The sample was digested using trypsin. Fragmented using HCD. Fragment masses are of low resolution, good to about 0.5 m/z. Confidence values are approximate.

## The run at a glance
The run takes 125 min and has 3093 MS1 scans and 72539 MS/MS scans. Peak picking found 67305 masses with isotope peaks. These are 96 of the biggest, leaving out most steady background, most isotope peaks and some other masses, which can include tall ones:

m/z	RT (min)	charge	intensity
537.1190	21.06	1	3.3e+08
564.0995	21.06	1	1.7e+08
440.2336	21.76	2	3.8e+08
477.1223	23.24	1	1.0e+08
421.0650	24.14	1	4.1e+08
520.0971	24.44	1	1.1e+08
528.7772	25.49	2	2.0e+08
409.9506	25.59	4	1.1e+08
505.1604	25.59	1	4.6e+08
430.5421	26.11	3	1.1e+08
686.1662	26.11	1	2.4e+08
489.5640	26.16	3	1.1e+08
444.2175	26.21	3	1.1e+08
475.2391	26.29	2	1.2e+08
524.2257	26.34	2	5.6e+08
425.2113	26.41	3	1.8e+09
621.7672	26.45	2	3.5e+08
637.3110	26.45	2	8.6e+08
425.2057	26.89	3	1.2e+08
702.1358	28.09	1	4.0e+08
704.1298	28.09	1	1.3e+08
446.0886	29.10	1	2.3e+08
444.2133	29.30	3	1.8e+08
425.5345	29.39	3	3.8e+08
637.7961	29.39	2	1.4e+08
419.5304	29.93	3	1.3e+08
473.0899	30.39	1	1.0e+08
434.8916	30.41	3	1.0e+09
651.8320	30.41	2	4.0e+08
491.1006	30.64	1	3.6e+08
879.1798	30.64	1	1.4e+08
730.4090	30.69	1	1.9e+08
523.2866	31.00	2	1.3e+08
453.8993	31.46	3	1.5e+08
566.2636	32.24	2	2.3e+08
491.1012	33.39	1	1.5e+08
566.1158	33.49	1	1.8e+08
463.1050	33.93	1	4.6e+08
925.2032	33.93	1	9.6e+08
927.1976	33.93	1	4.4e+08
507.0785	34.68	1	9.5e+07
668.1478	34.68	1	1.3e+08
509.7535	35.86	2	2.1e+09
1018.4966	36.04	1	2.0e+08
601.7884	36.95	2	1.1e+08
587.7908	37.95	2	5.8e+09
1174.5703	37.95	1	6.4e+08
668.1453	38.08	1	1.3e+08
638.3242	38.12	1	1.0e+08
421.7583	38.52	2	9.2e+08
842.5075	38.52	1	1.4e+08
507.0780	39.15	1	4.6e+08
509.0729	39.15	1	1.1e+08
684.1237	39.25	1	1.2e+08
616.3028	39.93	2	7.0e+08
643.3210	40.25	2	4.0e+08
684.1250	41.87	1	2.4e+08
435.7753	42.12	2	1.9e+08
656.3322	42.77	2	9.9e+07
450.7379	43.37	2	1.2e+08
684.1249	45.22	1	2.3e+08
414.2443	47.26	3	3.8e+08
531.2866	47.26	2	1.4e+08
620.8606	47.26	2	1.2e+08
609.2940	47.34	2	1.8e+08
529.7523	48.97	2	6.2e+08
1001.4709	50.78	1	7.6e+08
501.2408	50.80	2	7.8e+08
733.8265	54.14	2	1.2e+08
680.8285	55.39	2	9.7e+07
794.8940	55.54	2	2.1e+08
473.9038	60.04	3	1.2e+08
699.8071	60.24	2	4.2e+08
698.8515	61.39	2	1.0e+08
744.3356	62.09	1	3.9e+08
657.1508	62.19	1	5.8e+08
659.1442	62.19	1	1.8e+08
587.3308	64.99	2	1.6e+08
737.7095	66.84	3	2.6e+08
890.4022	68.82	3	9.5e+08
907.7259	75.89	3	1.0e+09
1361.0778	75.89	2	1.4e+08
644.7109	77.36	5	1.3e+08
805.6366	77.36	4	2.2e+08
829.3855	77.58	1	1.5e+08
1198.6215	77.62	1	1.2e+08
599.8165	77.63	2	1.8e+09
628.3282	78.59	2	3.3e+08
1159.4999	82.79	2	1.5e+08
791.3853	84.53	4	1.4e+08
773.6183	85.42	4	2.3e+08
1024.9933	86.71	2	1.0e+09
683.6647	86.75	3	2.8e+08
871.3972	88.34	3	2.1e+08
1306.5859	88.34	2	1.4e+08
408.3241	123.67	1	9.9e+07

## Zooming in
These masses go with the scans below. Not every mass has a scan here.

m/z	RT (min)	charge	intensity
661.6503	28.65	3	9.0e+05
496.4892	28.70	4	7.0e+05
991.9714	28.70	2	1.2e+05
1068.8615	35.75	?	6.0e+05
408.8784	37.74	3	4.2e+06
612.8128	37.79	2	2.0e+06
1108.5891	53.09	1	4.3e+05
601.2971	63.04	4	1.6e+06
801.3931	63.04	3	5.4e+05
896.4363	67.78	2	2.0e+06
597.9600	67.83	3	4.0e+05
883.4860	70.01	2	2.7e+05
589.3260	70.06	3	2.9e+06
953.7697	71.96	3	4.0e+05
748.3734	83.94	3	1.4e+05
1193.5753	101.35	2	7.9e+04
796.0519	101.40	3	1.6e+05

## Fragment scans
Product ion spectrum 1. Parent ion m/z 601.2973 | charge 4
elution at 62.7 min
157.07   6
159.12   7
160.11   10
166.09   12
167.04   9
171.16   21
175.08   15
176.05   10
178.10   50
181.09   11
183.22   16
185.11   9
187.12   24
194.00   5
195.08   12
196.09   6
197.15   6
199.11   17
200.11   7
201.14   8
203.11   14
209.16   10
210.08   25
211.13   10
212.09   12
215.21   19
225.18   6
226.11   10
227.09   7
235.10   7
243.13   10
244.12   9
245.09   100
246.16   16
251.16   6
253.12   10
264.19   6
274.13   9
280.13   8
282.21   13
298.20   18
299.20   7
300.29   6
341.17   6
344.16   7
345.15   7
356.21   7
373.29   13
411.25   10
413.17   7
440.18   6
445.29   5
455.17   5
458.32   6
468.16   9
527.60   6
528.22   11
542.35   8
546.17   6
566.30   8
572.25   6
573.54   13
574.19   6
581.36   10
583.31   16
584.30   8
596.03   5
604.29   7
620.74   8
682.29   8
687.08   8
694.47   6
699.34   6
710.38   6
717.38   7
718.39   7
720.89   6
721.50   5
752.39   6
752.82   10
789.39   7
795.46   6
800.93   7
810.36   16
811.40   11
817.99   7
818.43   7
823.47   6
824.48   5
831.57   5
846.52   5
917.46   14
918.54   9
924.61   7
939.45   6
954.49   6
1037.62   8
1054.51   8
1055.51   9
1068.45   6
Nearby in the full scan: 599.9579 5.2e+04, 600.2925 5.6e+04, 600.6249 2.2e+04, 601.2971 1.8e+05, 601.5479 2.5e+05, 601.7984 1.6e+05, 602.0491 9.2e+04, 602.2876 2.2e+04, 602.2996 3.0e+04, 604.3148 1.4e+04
Leading candidate: LPTTLELGHC[Carbamidomethyl]IIHAENDDKPE
Estimated confidence: 99%
Ions assigned:
mz,ion
183.22,a2
187.12,y3²⁺
245.09,y2
373.29,y3
699.34,y6-H2O
717.38,y6
720.89,y12²⁺
789.39,y13²⁺
817.99,y14²⁺
846.52,y7
917.46,y8
918.54,y8+i
1054.51,y9

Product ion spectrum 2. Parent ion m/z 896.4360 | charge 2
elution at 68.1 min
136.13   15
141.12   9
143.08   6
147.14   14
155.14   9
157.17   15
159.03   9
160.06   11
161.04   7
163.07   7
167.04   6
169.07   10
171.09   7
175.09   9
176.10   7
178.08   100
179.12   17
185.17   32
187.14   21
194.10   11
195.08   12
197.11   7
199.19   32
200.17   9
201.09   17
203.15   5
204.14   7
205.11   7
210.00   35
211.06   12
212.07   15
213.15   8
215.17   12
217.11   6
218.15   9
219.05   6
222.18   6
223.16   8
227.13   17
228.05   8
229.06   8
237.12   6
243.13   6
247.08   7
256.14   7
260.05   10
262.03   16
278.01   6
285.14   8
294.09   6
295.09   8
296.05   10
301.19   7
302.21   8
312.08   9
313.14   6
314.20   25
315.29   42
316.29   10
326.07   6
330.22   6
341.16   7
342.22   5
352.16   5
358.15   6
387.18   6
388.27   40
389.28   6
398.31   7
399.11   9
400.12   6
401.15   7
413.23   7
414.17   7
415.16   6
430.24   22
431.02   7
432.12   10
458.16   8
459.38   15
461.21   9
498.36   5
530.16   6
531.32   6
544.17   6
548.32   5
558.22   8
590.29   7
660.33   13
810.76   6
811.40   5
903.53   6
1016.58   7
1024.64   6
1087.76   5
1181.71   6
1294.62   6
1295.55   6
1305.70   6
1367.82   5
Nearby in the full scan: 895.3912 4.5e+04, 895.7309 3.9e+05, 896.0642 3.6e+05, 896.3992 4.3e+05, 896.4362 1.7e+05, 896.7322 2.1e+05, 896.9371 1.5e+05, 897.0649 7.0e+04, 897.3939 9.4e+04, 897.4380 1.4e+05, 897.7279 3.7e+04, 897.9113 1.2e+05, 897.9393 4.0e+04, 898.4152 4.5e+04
Leading candidate: LAELAYDLDVDDAPGSK
Estimated confidence: 90%
Ions assigned:
mz,ion
136.13,immonium Y
147.14,y1
157.17,a2
185.17,b2
217.11,y2-NH3
296.05,b3-H2O
314.20,b3
388.27,y4
389.28,y4+i
459.38,y5
498.36,b5
903.53,y9
1016.58,y10
1294.62,y12
1305.70,a12

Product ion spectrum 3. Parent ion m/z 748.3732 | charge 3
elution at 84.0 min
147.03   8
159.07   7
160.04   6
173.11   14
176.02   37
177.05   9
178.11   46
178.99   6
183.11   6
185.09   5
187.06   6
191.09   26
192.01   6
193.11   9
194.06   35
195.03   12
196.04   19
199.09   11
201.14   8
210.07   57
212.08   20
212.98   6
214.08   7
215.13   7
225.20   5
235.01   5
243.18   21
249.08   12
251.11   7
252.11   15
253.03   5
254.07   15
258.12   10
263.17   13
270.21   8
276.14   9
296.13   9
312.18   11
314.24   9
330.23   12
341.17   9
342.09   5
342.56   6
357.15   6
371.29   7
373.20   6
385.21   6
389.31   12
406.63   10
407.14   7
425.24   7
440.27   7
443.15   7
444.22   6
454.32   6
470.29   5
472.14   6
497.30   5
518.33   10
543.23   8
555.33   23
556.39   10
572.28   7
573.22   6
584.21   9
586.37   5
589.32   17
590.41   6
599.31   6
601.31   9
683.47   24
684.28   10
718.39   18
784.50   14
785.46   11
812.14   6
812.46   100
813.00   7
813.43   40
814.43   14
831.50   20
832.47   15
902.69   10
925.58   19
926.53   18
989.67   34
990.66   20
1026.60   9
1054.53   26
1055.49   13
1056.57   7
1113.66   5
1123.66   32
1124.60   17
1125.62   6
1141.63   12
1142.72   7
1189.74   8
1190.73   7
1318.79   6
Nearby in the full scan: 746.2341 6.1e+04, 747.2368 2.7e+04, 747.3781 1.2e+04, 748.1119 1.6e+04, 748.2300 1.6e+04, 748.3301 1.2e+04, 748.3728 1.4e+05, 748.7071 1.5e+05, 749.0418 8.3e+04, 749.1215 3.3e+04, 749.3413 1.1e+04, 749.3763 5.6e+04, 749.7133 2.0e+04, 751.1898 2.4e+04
Leading candidate: [Carbamidomethyl]-RPEDQELESLSAIEAELEK
Estimated confidence: 70%
Ions assigned:
mz,ion
214.08,b1
258.12,y2-H2O
276.14,y2
371.29,y3-H2O
389.31,y3
440.27,b3
518.33,y4
555.33,b4
556.39,b4+i
589.32,y5
590.41,y5+i
683.47,b5
684.28,b5+i
718.39,y6
812.46,b6
831.50,y7
902.69,y16²⁺ or y8
925.58,b7
989.67,y9
990.66,y9+i
1026.60,a8
1054.53,b8
1055.49,b8+i
1141.63,b9
1142.72,b9+i
1189.74,y11
1190.73,y11+i
1318.79,y12

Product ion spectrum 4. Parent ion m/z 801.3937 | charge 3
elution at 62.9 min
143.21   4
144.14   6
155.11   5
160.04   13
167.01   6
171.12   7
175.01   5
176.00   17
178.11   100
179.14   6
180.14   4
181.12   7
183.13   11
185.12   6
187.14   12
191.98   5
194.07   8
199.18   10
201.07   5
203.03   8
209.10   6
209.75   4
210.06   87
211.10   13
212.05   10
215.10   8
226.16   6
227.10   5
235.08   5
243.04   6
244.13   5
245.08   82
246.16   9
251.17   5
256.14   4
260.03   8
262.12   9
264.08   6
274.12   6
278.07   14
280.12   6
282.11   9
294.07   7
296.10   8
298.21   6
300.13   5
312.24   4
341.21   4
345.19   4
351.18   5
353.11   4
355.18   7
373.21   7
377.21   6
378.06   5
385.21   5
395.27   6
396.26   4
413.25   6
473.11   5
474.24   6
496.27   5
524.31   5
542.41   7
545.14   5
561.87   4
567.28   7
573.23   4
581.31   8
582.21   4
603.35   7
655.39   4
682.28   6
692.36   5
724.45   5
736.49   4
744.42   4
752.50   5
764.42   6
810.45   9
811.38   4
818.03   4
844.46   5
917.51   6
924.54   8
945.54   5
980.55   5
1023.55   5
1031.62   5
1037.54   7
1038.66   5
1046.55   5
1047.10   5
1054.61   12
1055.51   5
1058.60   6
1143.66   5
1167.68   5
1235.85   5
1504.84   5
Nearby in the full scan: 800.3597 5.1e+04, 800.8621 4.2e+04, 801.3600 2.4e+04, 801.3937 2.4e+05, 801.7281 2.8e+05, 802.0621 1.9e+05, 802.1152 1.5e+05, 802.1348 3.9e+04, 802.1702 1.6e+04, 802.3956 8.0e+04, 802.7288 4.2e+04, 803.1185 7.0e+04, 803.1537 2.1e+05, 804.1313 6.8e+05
Same neutral mass as scan 1, in a different charge state and at about the same time. Recurring here: scan 1's y2, y3, y3²⁺, y8, y9 and y14²⁺.
Leading candidate: LPTTLELGHC[Carbamidomethyl]IIHAENDDKPE
Estimated confidence: 99%
Ions assigned:
mz,ion
183.13,a2
187.14,y3²⁺
245.08,y2
312.24,b3
355.18,y3-H2O
373.21,y3
413.25,b4
561.87,b10²⁺
603.35,y5
655.39,b6
818.03,y14²⁺
917.51,y8
1054.61,y9
1055.51,y9+i

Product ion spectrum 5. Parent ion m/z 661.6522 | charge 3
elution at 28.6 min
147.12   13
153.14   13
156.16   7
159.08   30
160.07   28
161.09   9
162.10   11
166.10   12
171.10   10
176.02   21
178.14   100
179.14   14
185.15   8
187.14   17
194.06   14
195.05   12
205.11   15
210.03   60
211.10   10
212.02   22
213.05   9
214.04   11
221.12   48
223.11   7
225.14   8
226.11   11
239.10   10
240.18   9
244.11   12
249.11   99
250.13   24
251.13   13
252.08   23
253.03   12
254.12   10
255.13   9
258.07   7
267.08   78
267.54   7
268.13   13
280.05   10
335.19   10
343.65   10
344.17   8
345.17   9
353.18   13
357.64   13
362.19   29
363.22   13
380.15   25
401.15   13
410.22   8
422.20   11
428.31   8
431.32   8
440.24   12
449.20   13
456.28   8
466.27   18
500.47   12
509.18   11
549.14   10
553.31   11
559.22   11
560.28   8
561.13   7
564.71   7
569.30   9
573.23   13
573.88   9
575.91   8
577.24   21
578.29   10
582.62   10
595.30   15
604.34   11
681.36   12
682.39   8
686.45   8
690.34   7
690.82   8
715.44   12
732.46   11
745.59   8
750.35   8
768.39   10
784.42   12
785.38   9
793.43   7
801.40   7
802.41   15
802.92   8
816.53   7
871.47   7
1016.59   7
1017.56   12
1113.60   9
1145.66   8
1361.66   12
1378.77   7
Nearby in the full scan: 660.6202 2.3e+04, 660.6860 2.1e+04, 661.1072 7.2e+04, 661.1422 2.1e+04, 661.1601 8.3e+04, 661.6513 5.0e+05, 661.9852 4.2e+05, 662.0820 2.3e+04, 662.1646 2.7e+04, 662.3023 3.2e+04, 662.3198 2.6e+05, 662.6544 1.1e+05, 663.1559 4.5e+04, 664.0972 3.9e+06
Leading candidate: EHLSQHSSQETDKLASVS
Estimated confidence: 99%
Ions assigned:
mz,ion
187.14,y2-H2O
205.11,y2
239.10,a2
249.11,b2-H2O
267.08,b2
345.17,y4-H2O
362.19,b3-H2O
380.15,b3
410.22,b7²⁺
449.20,b4-H2O
564.71,b15³⁺
573.23,y16³⁺ or b10-H2O²⁺
577.24,b5-H2O
578.29,b5-H2O+i
582.62,b10²⁺ or y11²⁺
595.30,b5
604.34,y6
690.34,b12²⁺
732.46,b6
793.43,y15-H2O²⁺
801.40,b7-H2O
1016.59,b9-H2O

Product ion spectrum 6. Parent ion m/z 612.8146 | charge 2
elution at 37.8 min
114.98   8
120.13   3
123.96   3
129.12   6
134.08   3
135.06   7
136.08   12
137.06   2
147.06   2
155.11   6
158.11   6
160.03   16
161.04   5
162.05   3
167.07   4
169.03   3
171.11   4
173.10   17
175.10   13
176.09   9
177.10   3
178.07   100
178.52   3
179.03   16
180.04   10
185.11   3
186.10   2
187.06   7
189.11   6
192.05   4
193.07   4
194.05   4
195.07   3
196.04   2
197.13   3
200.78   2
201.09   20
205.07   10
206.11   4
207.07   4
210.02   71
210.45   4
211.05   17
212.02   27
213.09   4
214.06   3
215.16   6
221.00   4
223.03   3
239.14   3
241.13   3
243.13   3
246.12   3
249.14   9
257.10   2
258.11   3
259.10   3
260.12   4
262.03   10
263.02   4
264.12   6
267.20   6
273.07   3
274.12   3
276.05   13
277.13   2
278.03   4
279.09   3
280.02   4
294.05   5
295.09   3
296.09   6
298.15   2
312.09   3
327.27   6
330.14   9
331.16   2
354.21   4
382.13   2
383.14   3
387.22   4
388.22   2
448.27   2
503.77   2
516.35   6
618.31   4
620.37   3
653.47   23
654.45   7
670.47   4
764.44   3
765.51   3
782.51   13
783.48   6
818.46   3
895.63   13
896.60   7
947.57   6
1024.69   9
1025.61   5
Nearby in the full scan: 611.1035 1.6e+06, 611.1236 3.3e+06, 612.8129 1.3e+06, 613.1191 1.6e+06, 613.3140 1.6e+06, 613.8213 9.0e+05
Leading candidate: AEELEHELVR
Estimated confidence: 99%
Ions assigned:
mz,ion
173.10,a2
175.10,y1
201.09,b2
330.14,b3
387.22,y3
516.35,y4
653.47,y5
654.45,y5+i
764.44,y6-H2O
782.51,y6
783.48,y6+i
895.63,y7
896.60,y7+i
1024.69,y8
1025.61,y8+i

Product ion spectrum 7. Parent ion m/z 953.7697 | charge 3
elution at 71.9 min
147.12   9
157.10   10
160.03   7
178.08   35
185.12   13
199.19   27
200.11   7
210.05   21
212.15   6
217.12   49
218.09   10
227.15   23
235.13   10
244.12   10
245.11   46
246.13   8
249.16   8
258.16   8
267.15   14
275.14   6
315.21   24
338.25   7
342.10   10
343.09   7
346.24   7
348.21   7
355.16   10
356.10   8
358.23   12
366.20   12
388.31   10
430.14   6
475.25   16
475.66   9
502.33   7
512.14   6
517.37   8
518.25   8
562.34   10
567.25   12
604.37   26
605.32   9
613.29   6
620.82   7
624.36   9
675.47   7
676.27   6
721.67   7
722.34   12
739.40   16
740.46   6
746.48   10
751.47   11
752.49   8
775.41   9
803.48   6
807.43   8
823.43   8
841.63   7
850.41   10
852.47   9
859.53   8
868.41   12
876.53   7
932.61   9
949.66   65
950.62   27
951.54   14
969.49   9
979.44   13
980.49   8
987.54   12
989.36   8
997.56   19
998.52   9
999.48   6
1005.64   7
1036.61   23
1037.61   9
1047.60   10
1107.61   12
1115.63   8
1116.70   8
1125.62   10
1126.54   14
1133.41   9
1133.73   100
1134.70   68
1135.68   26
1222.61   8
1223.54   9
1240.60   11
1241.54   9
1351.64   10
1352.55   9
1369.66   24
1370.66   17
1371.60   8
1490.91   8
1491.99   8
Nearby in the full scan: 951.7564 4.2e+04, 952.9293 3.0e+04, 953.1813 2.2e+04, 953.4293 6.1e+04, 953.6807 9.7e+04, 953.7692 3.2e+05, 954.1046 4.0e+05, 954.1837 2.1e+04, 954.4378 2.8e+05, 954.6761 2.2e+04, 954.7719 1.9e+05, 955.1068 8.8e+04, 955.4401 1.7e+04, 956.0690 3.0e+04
Leading candidate: EHVGGSGDEEQDEPFLPSPTFSELQK
Estimated confidence: 99%
Ions assigned:
mz,ion
147.12,y1
212.15,b4²⁺
249.16,b2-H2O
258.16,y2-NH3
267.15,b2
275.14,y2
338.25,a3
348.21,b3-H2O
366.20,b3
388.31,y3
517.37,y4
567.25,b6
604.37,y5
605.32,y5+i
620.82,b12²⁺
624.36,b7
739.40,b8
740.46,b8+i
751.47,y6
807.43,b15²⁺
850.41,b9-H2O
852.47,y7
868.41,b9
949.66,y8
950.62,y8+i
969.49,a10
979.44,b10-H2O
980.49,b10-H2O+i
997.56,b10
998.52,b10+i
1036.61,y9
1037.61,y9+i
1107.61,b11-H2O
1115.63,y10-H2O
1125.62,b11
1133.73,y10
1134.70,y10+i
1222.61,b12-H2O
1223.54,b12-NH3
1240.60,b12
1241.54,b12+i
1369.66,b13
1370.66,b13+i
1490.91,y13
1491.99,y13+i

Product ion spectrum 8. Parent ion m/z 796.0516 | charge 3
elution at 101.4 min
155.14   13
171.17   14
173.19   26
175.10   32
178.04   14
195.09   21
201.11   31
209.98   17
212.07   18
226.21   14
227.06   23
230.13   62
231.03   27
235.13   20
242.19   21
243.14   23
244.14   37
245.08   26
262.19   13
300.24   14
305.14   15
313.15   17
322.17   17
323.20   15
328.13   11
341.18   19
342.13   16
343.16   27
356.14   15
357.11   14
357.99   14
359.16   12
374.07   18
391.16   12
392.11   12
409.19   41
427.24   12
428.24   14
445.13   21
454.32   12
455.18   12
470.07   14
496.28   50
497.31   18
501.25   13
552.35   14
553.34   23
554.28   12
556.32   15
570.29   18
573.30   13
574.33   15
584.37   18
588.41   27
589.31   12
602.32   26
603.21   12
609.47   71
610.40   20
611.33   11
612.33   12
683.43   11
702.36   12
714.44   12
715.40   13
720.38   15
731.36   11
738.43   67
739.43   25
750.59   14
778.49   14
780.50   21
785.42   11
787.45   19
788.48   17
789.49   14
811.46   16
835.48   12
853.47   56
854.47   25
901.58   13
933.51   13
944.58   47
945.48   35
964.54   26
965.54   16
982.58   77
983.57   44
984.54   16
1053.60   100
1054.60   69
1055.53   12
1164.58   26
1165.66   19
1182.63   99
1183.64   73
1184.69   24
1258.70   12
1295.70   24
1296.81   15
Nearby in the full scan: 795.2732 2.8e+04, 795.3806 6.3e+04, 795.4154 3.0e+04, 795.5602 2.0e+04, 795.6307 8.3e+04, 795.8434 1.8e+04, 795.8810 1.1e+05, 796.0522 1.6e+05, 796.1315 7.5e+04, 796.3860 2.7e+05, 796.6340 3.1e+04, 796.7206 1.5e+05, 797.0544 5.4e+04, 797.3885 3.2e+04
Leading candidate: TQIGTSIQDFIEAEDELSSFR
Estimated confidence: 99%
Ions assigned:
mz,ion
175.10,y1
212.07,b2-H2O
230.13,b2
322.17,y2
343.16,b3
409.19,y3
496.28,y4
497.31,y4+i
501.25,b5
570.29,b6-H2O
588.41,b6
589.31,b6+i
609.47,y5
610.40,y5+i
683.43,b7-H2O
720.38,y6-H2O
738.43,y6
739.43,y6+i
811.46,b8-H2O
853.47,y7
854.47,y7+i
944.58,b9
945.48,b9+i
964.54,y8-H2O
965.54,y8-H2O+i
982.58,y8
983.57,y8+i
1053.60,y9
1054.60,y9+i
1182.63,y10
1183.64,y10+i
1295.70,y11
1296.81,y11+i

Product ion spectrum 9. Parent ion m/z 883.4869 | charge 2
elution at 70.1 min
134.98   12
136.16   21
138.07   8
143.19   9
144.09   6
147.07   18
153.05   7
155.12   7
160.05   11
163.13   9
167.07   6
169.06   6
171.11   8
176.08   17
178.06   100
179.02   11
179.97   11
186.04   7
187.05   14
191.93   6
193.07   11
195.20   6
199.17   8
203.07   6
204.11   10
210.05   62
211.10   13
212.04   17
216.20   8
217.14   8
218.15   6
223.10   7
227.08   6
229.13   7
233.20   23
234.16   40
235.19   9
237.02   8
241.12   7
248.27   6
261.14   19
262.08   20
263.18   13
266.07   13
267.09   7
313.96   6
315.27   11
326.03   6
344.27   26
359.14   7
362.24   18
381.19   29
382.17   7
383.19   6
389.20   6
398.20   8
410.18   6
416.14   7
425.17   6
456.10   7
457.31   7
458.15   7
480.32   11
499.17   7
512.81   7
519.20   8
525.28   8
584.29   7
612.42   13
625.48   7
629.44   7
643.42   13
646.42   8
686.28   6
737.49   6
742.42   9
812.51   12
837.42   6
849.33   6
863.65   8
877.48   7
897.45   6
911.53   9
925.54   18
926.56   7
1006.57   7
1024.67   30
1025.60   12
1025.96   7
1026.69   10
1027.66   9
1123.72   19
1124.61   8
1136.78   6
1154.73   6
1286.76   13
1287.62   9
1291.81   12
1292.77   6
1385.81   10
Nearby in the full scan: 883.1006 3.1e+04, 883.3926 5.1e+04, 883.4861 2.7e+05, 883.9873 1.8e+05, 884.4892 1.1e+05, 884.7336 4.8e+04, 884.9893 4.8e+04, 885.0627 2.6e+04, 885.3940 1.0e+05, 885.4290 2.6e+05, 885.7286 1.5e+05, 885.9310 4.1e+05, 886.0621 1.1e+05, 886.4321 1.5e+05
Leading candidate: FLTIHQGQVVYVFSK
Estimated confidence: 99%
Ions assigned:
mz,ion
136.16,immonium Y
147.07,y1
216.20,y2-H2O
217.14,y2-NH3
233.20,a2
234.16,y2
261.14,b2
344.27,b3-H2O
362.24,b3
381.19,y3
382.17,y3+i
457.31,b4-H2O
480.32,y4
612.42,b5
625.48,y5-H2O
643.42,y5
646.42,y11²⁺
742.42,y6
925.54,b8
926.56,b8+i
1006.57,b9-H2O
1024.67,b9
1025.60,b9+i
1123.72,b10
1124.61,b10+i
1154.73,y10
1286.76,b11
1287.62,b11+i
1291.81,y11
1292.77,y11+i
1385.81,b12

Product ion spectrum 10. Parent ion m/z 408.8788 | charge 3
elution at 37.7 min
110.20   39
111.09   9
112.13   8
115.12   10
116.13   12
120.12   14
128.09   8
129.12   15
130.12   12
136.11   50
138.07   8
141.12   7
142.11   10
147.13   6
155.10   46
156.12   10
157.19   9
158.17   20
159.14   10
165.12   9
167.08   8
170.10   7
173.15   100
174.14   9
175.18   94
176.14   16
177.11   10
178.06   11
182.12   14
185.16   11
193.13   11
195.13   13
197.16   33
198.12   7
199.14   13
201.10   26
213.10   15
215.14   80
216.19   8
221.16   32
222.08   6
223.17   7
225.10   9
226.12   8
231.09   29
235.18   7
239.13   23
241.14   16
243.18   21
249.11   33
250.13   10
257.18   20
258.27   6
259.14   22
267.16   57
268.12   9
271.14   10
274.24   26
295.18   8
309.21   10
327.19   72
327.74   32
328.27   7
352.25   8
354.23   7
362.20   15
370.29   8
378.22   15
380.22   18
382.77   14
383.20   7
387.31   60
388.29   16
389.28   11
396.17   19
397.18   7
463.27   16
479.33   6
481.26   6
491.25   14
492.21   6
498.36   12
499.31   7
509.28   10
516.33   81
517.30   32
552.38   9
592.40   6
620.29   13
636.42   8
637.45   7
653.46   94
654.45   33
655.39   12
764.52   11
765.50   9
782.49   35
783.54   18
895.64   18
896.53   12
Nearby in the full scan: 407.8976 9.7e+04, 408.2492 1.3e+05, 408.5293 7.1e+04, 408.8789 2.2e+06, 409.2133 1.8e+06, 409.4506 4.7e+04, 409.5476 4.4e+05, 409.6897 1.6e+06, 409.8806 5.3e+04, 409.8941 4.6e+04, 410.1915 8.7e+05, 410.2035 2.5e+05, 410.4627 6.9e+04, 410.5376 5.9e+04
The same neutral mass as scan 6, in a different charge state and at about the same time. Recurring here: that scan's b2, y1, y3, y4, y5, y6 and y7.
Leading candidate: AEELEHELVR
Estimated confidence: 99%
Ions assigned:
mz,ion
110.20,immonium H
158.17,y1-NH3
173.15,a2
175.18,y1
201.10,b2
257.18,y2-NH3
274.24,y2
327.19,y5²⁺
370.29,y3-NH3
387.31,y3
388.29,y3+i
498.36,y4-H2O
516.33,y4
517.30,y4+i
636.42,y5-NH3
653.46,y5
654.45,y5+i
782.49,y6
783.54,y6+i
895.64,y7
896.53,y7+i

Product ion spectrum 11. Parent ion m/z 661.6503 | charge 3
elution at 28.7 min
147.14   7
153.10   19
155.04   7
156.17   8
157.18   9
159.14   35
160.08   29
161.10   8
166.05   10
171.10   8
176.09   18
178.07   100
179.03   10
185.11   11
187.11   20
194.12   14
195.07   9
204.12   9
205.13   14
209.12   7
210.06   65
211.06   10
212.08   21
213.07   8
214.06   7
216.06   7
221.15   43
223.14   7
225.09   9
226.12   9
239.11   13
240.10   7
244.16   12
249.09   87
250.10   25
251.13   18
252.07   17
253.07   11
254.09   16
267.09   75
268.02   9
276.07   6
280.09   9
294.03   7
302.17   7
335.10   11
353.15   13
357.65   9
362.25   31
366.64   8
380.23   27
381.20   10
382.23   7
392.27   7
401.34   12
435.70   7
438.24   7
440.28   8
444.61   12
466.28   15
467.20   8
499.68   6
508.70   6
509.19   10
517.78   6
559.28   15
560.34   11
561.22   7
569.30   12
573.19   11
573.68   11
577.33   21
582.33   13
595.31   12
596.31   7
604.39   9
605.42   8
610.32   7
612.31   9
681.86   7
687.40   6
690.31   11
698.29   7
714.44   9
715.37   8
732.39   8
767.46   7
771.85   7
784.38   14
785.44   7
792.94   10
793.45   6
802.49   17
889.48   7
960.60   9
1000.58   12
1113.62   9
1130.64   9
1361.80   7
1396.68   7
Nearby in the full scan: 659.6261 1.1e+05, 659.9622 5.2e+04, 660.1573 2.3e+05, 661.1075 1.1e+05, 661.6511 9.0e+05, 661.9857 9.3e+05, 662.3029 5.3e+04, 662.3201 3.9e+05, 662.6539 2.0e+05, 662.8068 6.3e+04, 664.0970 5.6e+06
Same precursor as scan 5 and at about the same time. Shared peaks include scan 5's b2, b3, b5, b6, b12²⁺, y2 and y6.
Leading candidate: EHLSQHSSQETDKLASVS
Estimated confidence: 99%
Ions assigned:
mz,ion
187.11,y2-H2O
205.13,y2
239.11,a2
249.09,b2-H2O
267.09,b2
362.25,b3-H2O
366.64,b6²⁺
380.23,b3
381.20,b3+i
508.70,b9-H2O²⁺
517.78,b9²⁺
573.19,y16³⁺ or b10-H2O²⁺
577.33,b5-H2O
582.33,b10²⁺
595.31,b5
604.39,y6
690.31,b12²⁺
732.39,b6
793.45,y15-H2O²⁺
889.48,b8-NH3

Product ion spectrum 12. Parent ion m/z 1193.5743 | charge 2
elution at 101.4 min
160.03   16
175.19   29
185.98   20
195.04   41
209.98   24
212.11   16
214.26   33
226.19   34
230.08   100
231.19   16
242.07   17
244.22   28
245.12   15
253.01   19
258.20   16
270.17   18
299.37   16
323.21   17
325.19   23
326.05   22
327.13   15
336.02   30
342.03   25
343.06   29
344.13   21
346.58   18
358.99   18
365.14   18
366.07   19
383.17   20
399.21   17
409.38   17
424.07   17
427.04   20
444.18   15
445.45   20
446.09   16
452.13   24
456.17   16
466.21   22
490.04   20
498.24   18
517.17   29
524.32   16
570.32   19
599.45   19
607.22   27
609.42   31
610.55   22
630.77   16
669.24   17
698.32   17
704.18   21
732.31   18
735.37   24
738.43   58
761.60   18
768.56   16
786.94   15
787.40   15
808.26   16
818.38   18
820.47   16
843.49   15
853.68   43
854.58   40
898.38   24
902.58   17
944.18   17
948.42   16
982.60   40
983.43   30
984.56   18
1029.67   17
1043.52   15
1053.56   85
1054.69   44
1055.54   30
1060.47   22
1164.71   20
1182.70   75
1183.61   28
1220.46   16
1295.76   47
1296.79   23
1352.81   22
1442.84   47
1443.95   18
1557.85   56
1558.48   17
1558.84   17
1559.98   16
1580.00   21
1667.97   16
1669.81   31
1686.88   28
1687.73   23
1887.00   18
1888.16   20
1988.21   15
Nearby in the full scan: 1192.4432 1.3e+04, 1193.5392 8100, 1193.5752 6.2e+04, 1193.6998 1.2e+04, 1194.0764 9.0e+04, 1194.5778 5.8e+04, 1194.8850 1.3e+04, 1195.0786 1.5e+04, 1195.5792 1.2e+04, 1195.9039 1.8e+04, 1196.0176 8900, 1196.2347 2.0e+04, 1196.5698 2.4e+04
The same neutral mass as scan 8, at another charge and at about the same time. The peaks in common include that scan's y3, y5, y6, y7, y8, y9, y10 and y11.
Leading candidate: TQIGTSIQDFIEAEDELSSFR
Estimated confidence: 99%
Ions assigned:
mz,ion
175.19,y1
230.08,b2
409.38,y3
570.32,b6-H2O
609.42,y5
738.43,y6
843.49,y14²⁺
853.68,y7
982.60,y8
983.43,y8+i
1053.56,y9
1054.69,y9+i
1182.70,y10
1183.61,y10+i
1295.76,y11
1296.79,y11+i
1442.84,y12
1443.95,y12+i
1557.85,y13

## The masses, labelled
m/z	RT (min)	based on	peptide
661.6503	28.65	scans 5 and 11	EHLSQHSSQETDKLASVS
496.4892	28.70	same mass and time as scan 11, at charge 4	EHLSQHSSQETDKLASVS
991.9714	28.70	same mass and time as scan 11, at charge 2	EHLSQHSSQETDKLASVS
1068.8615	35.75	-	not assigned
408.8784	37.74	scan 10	AEELEHELVR
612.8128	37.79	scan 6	AEELEHELVR
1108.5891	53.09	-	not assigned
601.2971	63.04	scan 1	LPTTLELGHC[Carbamidomethyl]IIHAENDDKPE
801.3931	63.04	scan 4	LPTTLELGHC[Carbamidomethyl]IIHAENDDKPE
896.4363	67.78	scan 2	LAELAYDLDVDDAPGSK
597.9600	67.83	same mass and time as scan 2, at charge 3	LAELAYDLDVDDAPGSK
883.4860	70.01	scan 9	FLTIHQGQVVYVFSK
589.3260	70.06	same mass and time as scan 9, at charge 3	FLTIHQGQVVYVFSK
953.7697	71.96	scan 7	EHVGGSGDEEQDEPFLPSPTFSELQK
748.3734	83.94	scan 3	[Carbamidomethyl]-RPEDQELESLSAIEAELEK (uncertain)
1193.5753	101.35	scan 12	TQIGTSIQDFIEAEDELSSFR
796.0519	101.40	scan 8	TQIGTSIQDFIEAEDELSSFR